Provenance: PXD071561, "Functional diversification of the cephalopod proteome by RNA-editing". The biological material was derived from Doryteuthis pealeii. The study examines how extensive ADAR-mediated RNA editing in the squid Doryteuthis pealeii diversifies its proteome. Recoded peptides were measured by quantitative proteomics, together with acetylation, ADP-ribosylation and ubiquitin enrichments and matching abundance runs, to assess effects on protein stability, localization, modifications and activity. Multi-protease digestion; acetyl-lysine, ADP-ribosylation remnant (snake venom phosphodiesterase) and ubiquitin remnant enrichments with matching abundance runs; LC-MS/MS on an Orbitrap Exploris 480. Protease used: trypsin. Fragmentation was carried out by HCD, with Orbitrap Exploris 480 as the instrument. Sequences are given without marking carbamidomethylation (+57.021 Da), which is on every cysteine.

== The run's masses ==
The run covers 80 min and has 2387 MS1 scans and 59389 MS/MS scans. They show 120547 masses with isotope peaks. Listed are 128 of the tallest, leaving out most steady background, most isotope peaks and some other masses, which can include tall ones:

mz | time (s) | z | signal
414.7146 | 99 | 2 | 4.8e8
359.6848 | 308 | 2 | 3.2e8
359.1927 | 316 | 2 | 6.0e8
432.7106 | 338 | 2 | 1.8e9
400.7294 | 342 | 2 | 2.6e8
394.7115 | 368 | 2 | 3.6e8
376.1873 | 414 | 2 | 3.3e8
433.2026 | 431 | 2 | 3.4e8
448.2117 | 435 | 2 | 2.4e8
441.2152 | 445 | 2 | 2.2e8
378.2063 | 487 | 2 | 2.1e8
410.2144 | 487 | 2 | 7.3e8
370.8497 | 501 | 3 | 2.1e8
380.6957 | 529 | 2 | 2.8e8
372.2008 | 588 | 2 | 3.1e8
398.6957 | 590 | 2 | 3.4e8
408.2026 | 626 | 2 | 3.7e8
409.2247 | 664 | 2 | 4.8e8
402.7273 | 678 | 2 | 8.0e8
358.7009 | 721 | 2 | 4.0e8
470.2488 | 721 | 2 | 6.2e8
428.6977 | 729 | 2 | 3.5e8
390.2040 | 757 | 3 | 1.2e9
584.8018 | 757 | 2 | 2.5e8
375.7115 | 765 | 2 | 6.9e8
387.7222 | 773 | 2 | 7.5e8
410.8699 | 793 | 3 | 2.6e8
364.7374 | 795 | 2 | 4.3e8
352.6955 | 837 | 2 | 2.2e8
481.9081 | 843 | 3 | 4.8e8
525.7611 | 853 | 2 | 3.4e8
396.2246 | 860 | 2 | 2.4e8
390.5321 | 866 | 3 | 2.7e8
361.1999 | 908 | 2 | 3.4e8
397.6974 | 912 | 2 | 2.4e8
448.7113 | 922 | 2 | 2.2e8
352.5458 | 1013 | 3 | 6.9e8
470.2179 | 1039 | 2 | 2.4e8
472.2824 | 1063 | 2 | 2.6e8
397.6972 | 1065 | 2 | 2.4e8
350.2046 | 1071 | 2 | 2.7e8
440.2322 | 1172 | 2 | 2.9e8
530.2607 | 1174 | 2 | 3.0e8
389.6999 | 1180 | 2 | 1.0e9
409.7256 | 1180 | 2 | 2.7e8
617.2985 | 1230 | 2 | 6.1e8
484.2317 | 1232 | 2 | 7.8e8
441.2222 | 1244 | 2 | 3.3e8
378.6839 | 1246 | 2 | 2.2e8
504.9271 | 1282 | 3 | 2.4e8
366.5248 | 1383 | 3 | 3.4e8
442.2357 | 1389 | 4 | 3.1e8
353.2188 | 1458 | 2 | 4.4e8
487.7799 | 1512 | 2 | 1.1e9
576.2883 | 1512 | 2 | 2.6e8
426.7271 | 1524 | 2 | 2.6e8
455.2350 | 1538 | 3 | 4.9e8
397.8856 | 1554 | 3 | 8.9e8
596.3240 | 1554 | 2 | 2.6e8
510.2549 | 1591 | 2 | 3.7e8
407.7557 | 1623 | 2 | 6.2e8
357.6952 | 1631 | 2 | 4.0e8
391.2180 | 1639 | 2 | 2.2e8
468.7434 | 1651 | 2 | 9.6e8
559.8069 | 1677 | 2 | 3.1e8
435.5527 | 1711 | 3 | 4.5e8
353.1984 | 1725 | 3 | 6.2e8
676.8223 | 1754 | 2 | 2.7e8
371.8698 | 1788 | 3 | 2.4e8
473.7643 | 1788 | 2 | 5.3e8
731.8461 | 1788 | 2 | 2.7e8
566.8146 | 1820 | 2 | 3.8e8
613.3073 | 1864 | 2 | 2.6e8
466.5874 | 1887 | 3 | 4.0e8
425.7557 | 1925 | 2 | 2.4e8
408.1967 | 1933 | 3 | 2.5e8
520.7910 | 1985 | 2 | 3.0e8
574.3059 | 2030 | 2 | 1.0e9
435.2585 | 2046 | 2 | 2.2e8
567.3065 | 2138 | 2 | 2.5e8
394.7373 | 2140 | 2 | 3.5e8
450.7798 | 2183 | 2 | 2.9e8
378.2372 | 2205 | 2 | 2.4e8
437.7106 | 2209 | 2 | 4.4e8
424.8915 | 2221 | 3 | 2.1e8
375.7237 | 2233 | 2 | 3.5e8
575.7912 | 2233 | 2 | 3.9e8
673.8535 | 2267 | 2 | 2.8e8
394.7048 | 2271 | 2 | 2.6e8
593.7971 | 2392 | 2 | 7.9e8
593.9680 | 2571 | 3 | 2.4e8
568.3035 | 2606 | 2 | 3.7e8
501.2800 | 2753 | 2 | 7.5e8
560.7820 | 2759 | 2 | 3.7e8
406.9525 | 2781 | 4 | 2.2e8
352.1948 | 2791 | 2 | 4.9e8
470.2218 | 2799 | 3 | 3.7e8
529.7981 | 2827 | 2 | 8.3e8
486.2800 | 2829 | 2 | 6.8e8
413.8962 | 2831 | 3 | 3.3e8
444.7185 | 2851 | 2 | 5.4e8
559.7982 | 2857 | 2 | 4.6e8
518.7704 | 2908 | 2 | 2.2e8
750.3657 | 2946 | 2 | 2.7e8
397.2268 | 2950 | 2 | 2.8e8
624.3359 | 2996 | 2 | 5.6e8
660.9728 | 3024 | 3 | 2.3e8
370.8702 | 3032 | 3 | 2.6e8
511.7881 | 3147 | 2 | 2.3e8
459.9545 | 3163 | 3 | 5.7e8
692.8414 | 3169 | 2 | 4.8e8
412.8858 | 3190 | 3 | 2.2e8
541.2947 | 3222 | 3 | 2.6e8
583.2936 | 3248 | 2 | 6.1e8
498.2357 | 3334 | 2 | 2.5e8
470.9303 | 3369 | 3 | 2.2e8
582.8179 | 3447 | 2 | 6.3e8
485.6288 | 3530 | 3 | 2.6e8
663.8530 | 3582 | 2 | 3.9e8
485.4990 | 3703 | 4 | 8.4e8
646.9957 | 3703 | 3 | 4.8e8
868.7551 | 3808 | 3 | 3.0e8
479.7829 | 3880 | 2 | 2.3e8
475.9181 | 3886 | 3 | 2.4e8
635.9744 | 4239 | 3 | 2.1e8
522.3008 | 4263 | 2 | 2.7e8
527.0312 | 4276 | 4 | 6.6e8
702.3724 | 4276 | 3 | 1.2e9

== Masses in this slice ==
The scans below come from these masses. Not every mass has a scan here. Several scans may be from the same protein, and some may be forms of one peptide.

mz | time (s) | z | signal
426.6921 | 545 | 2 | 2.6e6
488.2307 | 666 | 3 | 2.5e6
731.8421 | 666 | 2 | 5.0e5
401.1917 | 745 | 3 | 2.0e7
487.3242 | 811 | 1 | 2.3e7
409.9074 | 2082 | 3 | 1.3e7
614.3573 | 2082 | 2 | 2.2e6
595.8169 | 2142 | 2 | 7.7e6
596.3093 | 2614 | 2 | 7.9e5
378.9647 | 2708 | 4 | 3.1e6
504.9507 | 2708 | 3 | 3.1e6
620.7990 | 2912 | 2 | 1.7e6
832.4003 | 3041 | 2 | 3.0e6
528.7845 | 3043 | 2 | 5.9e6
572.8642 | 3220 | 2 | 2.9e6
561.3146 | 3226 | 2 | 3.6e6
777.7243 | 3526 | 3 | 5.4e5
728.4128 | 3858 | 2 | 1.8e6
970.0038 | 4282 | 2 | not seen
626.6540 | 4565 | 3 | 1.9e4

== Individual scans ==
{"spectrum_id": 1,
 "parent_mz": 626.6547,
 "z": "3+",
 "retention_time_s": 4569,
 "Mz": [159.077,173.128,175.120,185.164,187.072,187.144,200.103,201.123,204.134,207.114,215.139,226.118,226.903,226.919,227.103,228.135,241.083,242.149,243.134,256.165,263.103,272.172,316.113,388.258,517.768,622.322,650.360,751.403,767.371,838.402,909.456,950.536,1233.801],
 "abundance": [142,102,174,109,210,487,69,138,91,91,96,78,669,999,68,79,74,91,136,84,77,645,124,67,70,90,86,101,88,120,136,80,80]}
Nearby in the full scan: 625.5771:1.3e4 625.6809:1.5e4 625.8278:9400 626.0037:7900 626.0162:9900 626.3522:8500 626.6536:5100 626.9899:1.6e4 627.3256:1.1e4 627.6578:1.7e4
What each peak is: none made
Candidate: no peptide assigned

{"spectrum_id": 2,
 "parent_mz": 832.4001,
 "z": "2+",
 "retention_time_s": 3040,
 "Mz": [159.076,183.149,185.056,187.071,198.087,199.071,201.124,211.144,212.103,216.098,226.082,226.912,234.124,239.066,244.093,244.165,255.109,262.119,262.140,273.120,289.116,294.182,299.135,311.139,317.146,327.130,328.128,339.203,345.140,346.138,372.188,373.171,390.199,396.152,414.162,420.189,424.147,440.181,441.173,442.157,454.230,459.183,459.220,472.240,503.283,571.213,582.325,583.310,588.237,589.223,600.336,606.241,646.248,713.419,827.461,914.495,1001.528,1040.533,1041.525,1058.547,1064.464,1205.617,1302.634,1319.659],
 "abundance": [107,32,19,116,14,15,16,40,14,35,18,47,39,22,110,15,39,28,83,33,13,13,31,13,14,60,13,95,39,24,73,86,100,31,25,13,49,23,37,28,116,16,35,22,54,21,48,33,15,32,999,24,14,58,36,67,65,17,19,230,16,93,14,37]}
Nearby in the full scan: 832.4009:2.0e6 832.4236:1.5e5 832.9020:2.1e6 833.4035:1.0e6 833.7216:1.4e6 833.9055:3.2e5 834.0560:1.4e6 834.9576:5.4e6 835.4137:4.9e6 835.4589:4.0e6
What each peak is: 159.08 a2 | 183.15 int(IP-CO) | 187.07 b2 | 211.14 int(IP) | 216.10 a3 | 226.08 b3-H2O | 234.12 int(NF-CO) | 244.09 b3 | 255.11 int(GTN-H2O) | 262.12 int(NF) | 262.14 y2 | 273.12 int(GTN) | 289.12 int(SSN) | 317.15 a4 | 327.13 b4-H2O | 339.20 int(PLQ) | 345.14 b4 | 346.14 int(GSSN) | 372.19 y3-H2O | 373.17 y3-NH3 | 390.20 y3 | 420.19 int(GTNF) | 441.17 b5-H2O | 442.16 b5-NH3 | 454.23 int(PLQD) | 459.18 b5 | 503.28 y4 | 582.33 y5-H2O | 583.31 y5-NH3 | 588.24 b6-H2O | 589.22 b6-NH3 | 600.34 y5 | 646.25 b7-NH3 | 713.42 y6 | 827.46 y7 | 914.50 y8 | 1001.53 y9 | 1040.53 y10-H2O | 1041.53 y10-NH3 | 1058.55 y10 | 1064.46 b11 | 1205.62 y11 | 1302.63 y12-NH3 | 1319.66 y12
Candidate: DAGTNFGSSNIPLQDK 99%

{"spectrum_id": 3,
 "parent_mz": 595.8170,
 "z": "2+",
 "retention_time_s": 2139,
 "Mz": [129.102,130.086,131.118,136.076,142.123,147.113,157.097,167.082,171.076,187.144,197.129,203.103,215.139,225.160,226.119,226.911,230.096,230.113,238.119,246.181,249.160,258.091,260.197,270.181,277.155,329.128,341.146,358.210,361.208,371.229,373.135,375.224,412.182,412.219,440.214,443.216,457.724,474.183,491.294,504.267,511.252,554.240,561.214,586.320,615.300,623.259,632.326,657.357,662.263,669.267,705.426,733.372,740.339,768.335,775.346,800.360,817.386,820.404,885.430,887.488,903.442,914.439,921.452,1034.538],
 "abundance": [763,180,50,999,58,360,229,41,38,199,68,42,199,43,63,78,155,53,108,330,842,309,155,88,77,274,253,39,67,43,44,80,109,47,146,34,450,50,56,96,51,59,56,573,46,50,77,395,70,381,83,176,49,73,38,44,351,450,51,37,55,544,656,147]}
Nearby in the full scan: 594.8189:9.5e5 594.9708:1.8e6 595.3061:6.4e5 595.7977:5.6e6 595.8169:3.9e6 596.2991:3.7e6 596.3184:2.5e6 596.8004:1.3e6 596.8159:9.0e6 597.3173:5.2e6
What each peak is: 129.10 a2 | 130.09 y1-NH3 | 147.11 y1 | 157.10 b2 | 260.20 y2 | 270.18 b3 | 371.23 b4 | 373.14 int(QED) | 375.22 y3 | 474.18 int(TQED) | 504.27 y4 | 615.30 y5-NH3 | 632.33 y5 | 733.37 y6 | 820.40 y7 | 903.44 y8-H2O | 921.45 y8 | 1034.54 y9
Candidate: GVITSTQEDLK 99%

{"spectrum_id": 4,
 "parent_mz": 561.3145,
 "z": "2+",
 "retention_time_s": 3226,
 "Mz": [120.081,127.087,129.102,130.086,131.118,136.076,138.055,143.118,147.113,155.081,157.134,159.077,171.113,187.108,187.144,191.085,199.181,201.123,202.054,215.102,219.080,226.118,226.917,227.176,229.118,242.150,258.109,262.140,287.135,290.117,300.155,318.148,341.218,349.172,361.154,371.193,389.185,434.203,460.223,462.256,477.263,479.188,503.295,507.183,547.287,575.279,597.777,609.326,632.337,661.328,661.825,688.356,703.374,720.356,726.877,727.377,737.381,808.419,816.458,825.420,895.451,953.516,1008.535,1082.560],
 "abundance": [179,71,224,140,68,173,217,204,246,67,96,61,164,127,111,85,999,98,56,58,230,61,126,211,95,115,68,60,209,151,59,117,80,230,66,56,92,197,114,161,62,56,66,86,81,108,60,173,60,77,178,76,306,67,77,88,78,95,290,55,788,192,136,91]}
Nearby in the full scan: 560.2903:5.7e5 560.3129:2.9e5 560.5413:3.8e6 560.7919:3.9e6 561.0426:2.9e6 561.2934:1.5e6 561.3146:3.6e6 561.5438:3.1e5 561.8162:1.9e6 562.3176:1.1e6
What each peak is: 120.08 Imm-F | 129.10 y1-H2O | 130.09 y1-NH3 | 147.11 y1 | 199.18 a2 | 227.18 b2 | 262.14 y2 | 287.14 int(SAQ) | 349.17 y3 | 434.20 int(SAQF) | 462.26 y4 | 609.33 y5 | 720.36 y6-NH3 | 737.38 y6 | 808.42 y7 | 895.45 y8 | 1008.54 y9
Candidate: IISAQFLSDK 99%

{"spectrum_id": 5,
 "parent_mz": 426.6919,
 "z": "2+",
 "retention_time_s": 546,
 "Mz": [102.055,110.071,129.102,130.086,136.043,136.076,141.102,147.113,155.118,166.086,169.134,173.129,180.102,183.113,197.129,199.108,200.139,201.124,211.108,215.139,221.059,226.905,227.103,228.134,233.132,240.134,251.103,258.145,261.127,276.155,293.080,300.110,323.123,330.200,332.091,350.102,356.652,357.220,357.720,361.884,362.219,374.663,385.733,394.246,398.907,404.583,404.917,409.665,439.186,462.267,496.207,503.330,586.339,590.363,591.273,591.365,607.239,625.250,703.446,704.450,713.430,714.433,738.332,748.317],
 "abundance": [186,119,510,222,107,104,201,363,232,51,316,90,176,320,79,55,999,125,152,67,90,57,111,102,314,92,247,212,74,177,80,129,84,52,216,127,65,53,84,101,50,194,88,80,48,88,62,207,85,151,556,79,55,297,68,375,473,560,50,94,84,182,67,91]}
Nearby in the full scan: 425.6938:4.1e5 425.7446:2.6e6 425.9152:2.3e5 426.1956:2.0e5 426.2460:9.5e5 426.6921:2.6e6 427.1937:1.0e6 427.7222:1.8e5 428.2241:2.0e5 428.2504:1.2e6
What each peak is: 102.06 Imm-E | 129.10 y1-H2O | 130.09 y1-NH3 | 147.11 y1 | 200.14 a2 | 211.11 b2-NH3 | 228.13 b2 | 258.15 y2-H2O | 276.16 y2 | 332.09 int(EGM[Dioxidation]-H2O) | 350.10 int(EGM[Dioxidation]) | 439.19 y3 | 496.21 y4 | 607.24 y5-H2O | 625.25 y5 | 738.33 y6
Candidate: NLEGM[Dioxidation]EK 90%

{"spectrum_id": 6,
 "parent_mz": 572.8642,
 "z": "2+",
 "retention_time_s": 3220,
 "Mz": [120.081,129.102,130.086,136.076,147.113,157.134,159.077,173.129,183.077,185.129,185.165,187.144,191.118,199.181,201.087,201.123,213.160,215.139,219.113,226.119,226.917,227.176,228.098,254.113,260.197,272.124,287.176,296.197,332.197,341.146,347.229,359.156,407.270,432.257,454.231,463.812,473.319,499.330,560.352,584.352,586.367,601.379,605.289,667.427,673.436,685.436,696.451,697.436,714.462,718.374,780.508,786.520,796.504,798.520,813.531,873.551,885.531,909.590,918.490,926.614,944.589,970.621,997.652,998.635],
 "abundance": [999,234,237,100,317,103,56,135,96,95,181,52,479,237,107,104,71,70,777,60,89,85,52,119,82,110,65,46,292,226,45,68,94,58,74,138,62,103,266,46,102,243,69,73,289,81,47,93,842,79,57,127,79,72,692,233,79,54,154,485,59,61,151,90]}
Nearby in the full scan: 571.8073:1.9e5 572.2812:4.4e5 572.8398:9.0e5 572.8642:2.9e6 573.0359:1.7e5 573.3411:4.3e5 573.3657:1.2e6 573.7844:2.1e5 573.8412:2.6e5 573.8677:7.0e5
What each peak is: none made
Candidate: none found

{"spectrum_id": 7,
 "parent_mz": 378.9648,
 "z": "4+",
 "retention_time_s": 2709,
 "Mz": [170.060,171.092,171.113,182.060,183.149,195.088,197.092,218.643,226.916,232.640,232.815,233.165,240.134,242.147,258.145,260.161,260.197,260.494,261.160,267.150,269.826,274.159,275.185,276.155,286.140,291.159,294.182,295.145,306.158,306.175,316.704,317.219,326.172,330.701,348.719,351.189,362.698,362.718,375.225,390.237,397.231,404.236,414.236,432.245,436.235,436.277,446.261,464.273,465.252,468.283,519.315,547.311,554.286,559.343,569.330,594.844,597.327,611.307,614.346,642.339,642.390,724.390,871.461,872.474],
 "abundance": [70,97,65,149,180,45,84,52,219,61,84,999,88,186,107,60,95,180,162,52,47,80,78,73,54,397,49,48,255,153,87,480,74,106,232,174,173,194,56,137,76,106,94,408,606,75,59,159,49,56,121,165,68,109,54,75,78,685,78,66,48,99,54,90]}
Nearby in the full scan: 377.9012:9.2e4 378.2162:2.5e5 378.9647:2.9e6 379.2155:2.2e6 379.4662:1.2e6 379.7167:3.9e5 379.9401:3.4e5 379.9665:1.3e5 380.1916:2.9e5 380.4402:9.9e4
What each peak is: 171.11 int(IG) | 195.09 int(GH) | 233.17 a2 | 242.15 b6^3+ | 260.20 y2 | 261.16 b2 | 286.14 int(LDG) | 291.16 b7^3+ | 306.18 b5^2+ | 317.22 y3 | 326.17 int(PLD) | 351.19 int(GHR) | 362.72 b6^2+ | 414.24 y4-H2O | 432.25 y4 | 436.24 b7^2+ | 464.27 int(IGHR) | 554.29 int(HRLM[Oxidation]) | 871.46 b7
Candidate: FIGHRLM[Oxidation]PLDGIK 99%

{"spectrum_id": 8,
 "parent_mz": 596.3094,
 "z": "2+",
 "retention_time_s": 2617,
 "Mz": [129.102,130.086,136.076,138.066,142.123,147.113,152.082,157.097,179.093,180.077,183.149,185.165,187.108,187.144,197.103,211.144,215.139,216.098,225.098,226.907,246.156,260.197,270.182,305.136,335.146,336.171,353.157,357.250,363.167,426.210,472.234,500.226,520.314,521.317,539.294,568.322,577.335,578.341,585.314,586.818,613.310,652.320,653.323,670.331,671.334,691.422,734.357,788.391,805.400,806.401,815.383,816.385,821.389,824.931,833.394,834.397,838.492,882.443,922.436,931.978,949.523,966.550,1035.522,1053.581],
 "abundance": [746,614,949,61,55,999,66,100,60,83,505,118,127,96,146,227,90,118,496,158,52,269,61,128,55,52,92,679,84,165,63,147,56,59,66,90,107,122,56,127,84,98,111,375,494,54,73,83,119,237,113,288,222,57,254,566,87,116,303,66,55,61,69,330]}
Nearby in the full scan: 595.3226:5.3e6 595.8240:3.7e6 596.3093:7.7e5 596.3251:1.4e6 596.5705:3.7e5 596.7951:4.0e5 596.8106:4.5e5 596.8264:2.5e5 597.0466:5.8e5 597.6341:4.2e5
Relative to scan 3, the neutral mass is about 0.98 Da heavier. Recurring here: that scan's b2, b3, y1 and y2. Moved by the same mass: that scan's y6 to 734.36, y7 to 821.39, y8 to 922.44, y9 to 1035.52.
What each peak is: 129.10 a2 | 130.09 y1-NH3 | 147.11 y1 | 157.10 b2 | 260.20 y2 | 270.18 b3 | 734.36 y6 | 821.39 y7 | 922.44 y8 | 1035.52 y9
Candidate: GVITSTQ[Deamidated]EDLK 95%

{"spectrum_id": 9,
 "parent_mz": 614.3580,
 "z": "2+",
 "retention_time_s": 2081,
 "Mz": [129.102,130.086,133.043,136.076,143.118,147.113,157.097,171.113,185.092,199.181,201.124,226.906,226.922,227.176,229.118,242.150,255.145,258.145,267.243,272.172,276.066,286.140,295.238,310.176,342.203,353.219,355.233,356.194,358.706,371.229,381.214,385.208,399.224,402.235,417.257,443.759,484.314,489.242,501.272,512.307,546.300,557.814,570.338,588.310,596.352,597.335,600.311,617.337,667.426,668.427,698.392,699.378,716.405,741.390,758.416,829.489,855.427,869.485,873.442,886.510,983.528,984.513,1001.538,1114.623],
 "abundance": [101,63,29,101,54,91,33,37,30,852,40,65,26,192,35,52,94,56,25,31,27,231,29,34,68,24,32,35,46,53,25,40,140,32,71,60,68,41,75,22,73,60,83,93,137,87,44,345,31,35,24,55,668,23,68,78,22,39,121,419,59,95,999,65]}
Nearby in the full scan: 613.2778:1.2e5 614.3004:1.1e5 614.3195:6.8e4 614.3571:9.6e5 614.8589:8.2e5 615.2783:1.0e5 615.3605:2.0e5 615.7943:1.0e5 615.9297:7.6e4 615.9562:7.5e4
What each peak is: 129.10 y1-H2O | 130.09 y1-NH3 | 143.12 int(GI-CO) | 147.11 y1 | 171.11 int(GI) | 199.18 a2 | 201.12 int(ID-CO) | 227.18 b2 | 229.12 int(ID) | 286.14 int(IDG) | 342.20 b3 | 358.71 y6^2+ | 371.23 a4 | 381.21 b4-H2O | 385.21 int(DGIV) | 399.22 b4 | 417.26 y3 | 443.76 y8^2+ | 484.31 a5 | 501.27 y9^2+ | 512.31 b5 | 546.30 y4 | 557.81 y10^2+ | 600.31 y5-NH3 | 617.34 y5 | 698.39 y6-H2O | 699.38 y6-NH3 | 716.41 y6 | 829.49 y7 | 869.49 y8-NH3 | 886.51 y8 | 983.53 y9-H2O | 984.51 y9-NH3 | 1001.54 y9 | 1114.62 y10
Candidate: LIDGIVAERNK 99%

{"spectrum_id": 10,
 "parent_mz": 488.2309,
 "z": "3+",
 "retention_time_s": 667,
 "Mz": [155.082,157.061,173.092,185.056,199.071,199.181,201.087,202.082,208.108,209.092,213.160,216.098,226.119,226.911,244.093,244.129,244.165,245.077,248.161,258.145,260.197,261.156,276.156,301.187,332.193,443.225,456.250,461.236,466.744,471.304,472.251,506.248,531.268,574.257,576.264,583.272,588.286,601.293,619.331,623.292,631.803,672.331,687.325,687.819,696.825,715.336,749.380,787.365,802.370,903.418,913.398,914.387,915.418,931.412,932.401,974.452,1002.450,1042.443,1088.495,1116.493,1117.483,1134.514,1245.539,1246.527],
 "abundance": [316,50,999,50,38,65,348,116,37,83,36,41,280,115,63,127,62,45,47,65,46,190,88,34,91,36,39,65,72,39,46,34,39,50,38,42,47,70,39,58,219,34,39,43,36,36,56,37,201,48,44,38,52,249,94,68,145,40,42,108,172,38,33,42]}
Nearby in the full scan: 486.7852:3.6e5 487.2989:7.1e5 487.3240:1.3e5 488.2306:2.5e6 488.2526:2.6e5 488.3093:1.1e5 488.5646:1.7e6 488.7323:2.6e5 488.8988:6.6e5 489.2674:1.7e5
What each peak is: 173.09 a2 | 201.09 b2 | 202.08 int(SN) | 216.10 int(NE-CO) | 244.09 int(NE) | 244.13 y2-NH3 | 245.08 int(DE) | 261.16 y2 | 332.19 y3 | 443.23 y4-H2O | 461.24 y4 | 466.74 y8^2+ | 472.25 int(SRID) | 531.27 y9^2+ | 576.26 y5 | 588.29 y10^2+ | 623.29 y11-NH3^2+ | 631.80 y11^2+ | 687.33 y12-H2O^2+ | 974.45 a9 | 1002.45 b9
Candidate: AESNESRIDEANK 99%

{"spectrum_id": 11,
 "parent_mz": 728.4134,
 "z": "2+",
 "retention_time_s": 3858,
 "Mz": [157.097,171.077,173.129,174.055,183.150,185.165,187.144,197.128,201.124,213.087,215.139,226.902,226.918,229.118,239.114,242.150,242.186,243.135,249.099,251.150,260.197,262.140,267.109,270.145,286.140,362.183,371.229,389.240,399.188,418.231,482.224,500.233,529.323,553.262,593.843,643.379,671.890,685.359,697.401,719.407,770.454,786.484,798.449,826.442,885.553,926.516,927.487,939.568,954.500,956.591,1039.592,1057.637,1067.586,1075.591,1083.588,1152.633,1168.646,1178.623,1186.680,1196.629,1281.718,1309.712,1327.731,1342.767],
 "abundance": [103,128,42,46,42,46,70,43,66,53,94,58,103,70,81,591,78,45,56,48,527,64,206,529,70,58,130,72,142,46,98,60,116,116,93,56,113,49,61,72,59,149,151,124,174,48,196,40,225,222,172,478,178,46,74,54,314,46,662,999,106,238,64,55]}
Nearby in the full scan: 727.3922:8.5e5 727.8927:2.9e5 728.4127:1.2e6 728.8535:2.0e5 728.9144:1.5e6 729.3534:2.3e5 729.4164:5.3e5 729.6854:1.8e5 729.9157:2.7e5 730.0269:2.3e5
What each peak is: 157.10 int(GV) | 171.08 b2 | 201.12 int(VE-CO) | 215.14 int(IE-CO) | 229.12 int(VE) | 242.15 a3 | 242.19 y2-H2O | 243.14 int(IE) | 260.20 y2 | 270.15 b3 | 286.14 int(GVE) | 371.23 y3-H2O | 389.24 y3 | 399.19 b4 | 482.22 b5-H2O | 500.23 b5 | 529.32 y9^2+ | 553.26 b6-H2O | 593.84 y10^2+ | 643.38 y11^2+ | 671.89 y12^2+ | 719.41 p-H2O^2+ | 786.48 y6 | 798.45 a8 | 826.44 b8 | 885.55 y7 | 939.57 y8-NH3 | 954.50 b9 | 956.59 y8 | 1039.59 a10 | 1057.64 y9 | 1067.59 b10 | 1178.62 b11-H2O | 1186.68 y10 | 1196.63 b11 | 1281.72 a12 | 1309.71 b12 | 1342.77 y12
Candidate: [Acetyl]-AGVETAVRQIELK 99%

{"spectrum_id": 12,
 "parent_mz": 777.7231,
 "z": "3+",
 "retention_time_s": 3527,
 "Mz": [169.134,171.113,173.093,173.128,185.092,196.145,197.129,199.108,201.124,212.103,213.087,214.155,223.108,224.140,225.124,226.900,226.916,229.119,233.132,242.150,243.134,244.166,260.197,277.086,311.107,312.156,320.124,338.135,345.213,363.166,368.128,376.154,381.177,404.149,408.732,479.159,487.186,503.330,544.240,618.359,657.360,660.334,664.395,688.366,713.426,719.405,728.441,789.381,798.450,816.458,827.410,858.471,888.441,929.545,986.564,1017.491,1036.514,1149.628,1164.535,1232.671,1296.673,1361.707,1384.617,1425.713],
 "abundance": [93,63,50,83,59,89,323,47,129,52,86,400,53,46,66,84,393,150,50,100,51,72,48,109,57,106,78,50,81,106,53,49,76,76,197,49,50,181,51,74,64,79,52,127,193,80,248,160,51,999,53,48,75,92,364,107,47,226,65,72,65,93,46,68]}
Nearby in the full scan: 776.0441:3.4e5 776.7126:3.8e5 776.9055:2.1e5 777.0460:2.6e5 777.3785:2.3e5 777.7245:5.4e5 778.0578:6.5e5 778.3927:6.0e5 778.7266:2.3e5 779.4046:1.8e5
What each peak is: 171.11 int(GL) | 173.13 int(IS-CO) | 199.11 int(PT) | 201.12 int(IS) | 214.16 a2 | 224.14 b2-H2O | 225.12 b2-NH3 | 229.12 int(VE) | 242.15 b2 | 277.09 int(EM[Oxidation]) | 311.11 int(M[Oxidation]Y) | 312.16 b3-NH3 | 320.12 int(SSY-H2O) | 338.14 int(SSY) | 368.13 int(M[Oxidation]YG) | 376.15 int(VEM[Oxidation]) | 408.73 y7^2+ | 503.33 y4 | 618.36 y5 | 660.33 b6-H2O | 719.41 y6 | 789.38 b7-H2O | 798.45 y7-H2O | 816.46 y7 | 827.41 y14^2+ | 888.44 b8-H2O | 929.55 y8 | 986.56 y9 | 1017.49 b9-H2O | 1036.51 y18-H2O^2+ | 1149.63 y10 | 1164.54 b10-H2O | 1232.67 y11-CH4SO | 1296.67 y11 | 1361.71 y12-CH4SO | 1384.62 b12-H2O | 1425.71 y12
Candidate: QISSYVEVEM[Oxidation]YGLPTDTVRK 99%

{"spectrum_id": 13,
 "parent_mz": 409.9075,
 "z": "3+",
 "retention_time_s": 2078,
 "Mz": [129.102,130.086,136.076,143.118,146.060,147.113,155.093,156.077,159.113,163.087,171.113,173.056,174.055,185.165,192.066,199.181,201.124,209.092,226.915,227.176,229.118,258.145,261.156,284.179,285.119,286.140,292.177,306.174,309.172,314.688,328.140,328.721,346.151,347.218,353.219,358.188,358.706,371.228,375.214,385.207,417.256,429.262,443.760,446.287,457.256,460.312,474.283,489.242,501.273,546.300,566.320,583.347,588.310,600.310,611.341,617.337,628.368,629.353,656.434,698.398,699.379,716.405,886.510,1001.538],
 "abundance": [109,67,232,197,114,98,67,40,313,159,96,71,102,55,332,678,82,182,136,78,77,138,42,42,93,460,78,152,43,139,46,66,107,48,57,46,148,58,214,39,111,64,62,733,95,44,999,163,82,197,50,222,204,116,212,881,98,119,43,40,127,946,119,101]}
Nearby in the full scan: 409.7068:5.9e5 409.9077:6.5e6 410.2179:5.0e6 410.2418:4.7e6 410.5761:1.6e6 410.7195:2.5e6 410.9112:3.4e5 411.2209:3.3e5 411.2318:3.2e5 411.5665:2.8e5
The same neutral mass as scan 9, in a different charge state and at about the same time. Recurring here: scan 9's y4, y5, y6, y6^2+, y8, y8^2+, y9 and y9^2+.
What each peak is: 129.10 y1-H2O | 130.09 y1-NH3 | 147.11 y1 | 199.18 a2 | 227.18 b2 | 261.16 y2 | 286.14 int(IDG) | 309.17 y5^2+ | 358.71 y6^2+ | 385.21 int(DGIV) | 417.26 y3 | 443.76 y8^2+ | 501.27 y9^2+ | 546.30 y4 | 600.31 y5-NH3 | 617.34 y5 | 698.40 y6-H2O | 699.38 y6-NH3 | 716.41 y6 | 886.51 y8 | 1001.54 y9
Candidate: LIDGIVAERNK 99%

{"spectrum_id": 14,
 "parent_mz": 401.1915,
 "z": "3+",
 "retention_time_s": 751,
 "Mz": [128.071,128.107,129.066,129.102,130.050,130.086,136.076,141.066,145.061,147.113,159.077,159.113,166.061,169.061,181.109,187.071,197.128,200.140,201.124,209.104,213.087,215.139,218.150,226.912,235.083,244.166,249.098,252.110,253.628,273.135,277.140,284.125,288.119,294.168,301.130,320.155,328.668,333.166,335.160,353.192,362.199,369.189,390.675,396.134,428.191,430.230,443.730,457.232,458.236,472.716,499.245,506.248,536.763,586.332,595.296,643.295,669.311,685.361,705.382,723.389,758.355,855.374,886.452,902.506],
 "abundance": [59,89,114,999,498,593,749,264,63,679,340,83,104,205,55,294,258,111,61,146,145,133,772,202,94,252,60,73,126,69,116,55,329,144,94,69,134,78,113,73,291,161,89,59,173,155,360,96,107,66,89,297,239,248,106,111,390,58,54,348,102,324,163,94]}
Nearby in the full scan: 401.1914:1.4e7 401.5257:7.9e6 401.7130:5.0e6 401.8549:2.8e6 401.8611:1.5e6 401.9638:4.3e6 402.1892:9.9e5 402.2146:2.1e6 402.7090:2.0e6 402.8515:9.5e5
What each peak is: none made
Candidate: no confident match

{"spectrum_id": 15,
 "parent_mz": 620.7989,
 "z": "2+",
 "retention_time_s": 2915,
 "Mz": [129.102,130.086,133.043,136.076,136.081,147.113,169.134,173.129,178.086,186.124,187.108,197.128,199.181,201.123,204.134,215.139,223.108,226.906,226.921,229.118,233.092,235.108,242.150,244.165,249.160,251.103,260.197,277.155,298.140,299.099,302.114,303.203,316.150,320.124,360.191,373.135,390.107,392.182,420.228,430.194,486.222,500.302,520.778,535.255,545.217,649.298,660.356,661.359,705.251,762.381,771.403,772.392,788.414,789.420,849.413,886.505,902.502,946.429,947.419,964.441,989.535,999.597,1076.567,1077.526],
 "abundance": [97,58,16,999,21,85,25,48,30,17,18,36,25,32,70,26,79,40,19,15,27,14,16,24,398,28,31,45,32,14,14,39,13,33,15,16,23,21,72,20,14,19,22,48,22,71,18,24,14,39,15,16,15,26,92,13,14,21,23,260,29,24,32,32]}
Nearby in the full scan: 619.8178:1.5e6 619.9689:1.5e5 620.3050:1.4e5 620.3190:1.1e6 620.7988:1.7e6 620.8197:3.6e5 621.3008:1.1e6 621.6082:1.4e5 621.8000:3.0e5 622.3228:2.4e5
What each peak is: 129.10 y1-H2O | 130.09 y1-NH3 | 133.04 Imm-C(cam) | 136.08 Imm-Y | 147.11 y1 | 173.13 int(SL-CO) | 201.12 int(SL) | 229.12 int(ID) | 249.16 a2 | 260.20 y2 | 277.16 b2 | 316.15 y5-H2O^2+ | 390.11 int(NDC) | 392.18 b3 | 420.23 y3 | 430.19 int(DSLN) | 535.26 y4 | 649.30 y5 | 762.38 y6 | 849.41 y7 | 946.43 y8-H2O | 947.42 y8-NH3 | 964.44 y8 | 1077.53 y9
Candidate: YIDSLNDCLK 99%

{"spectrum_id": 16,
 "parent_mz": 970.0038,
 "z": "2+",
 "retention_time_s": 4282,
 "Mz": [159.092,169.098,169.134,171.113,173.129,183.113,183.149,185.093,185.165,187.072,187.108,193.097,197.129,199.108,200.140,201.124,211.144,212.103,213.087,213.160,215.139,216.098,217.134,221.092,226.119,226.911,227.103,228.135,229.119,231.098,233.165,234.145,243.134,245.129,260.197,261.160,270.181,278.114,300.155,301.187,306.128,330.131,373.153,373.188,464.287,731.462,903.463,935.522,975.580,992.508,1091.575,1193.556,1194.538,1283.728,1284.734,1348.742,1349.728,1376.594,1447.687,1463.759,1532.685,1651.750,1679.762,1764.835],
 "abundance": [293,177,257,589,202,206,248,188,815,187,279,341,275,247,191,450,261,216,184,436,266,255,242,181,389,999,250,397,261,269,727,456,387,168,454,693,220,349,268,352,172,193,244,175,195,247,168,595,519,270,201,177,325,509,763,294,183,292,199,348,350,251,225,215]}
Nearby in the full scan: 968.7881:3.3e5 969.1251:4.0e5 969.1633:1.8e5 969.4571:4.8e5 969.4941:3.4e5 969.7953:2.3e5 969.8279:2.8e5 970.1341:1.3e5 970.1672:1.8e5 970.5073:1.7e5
What each peak is: none made
Candidate: unidentified

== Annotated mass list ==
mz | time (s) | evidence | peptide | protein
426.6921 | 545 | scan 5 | NLEGM[Dioxidation]EK | Synaptosomal-associated protein (Q8T3S4)
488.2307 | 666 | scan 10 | AESNESRIDEANK | Synaptosomal-associated protein (Q8T3S4)
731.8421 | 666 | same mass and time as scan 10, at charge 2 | AESNESRIDEANK | Synaptosomal-associated protein (Q8T3S4)
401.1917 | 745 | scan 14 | no label | -
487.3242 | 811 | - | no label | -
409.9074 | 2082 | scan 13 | LIDGIVAERNK | 1-phosphatidylinositol 4,5-bisphosphate phosphodiesterase (Q9NBA8)
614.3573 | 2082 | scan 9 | LIDGIVAERNK | 1-phosphatidylinositol 4,5-bisphosphate phosphodiesterase (Q9NBA8)
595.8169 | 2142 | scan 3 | GVITSTQEDLK | 1-phosphatidylinositol 4,5-bisphosphate phosphodiesterase (Q9NBA8)
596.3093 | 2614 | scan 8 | GVITSTQ[Deamidated]EDLK | 1-phosphatidylinositol 4,5-bisphosphate phosphodiesterase (Q9NBA8)
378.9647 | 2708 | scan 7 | FIGHRLM[Oxidation]PLDGIK | 1-phosphatidylinositol 4,5-bisphosphate phosphodiesterase (Q9NBA8)
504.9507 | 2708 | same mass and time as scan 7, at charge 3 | FIGHRLM[Oxidation]PLDGIK | 1-phosphatidylinositol 4,5-bisphosphate phosphodiesterase (Q9NBA8)
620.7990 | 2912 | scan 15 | YIDSLNDCLK | 1-phosphatidylinositol 4,5-bisphosphate phosphodiesterase (Q9NBA8)
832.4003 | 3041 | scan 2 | DAGTNFGSSNIPLQDK | 1-phosphatidylinositol 4,5-bisphosphate phosphodiesterase (Q9NBA8)
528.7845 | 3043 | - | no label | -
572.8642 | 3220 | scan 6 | no label | -
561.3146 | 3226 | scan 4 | IISAQFLSDK | 1-phosphatidylinositol 4,5-bisphosphate phosphodiesterase (Q9NBA8)
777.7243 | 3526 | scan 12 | QISSYVEVEM[Oxidation]YGLPTDTVRK | 1-phosphatidylinositol 4,5-bisphosphate phosphodiesterase (Q9NBA8)
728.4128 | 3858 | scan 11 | [Acetyl]-AGVETAVRQIELK | 1-phosphatidylinositol 4,5-bisphosphate phosphodiesterase (Q9NBA8)
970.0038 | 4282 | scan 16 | no label | -
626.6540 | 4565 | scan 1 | no label | -

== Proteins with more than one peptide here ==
- Scans 2, 3, 4, 7, 8, 9, 11, 12, 13 and 15: 8 peptides of 1-phosphatidylinositol 4,5-bisphosphate phosphodiesterase (Q9NBA8, Doryteuthis pealeii). These scans cover residues 2-14, 89-104, 656-685, 730-742, 997-1017 and 1067-1077 of its 1127 residues.
- Scans 5 and 10: 2 peptides of Synaptosomal-associated protein (Q8T3S4, Doryteuthis pealeii). These scans cover residues 80-86 and 192-204 of its 212 residues.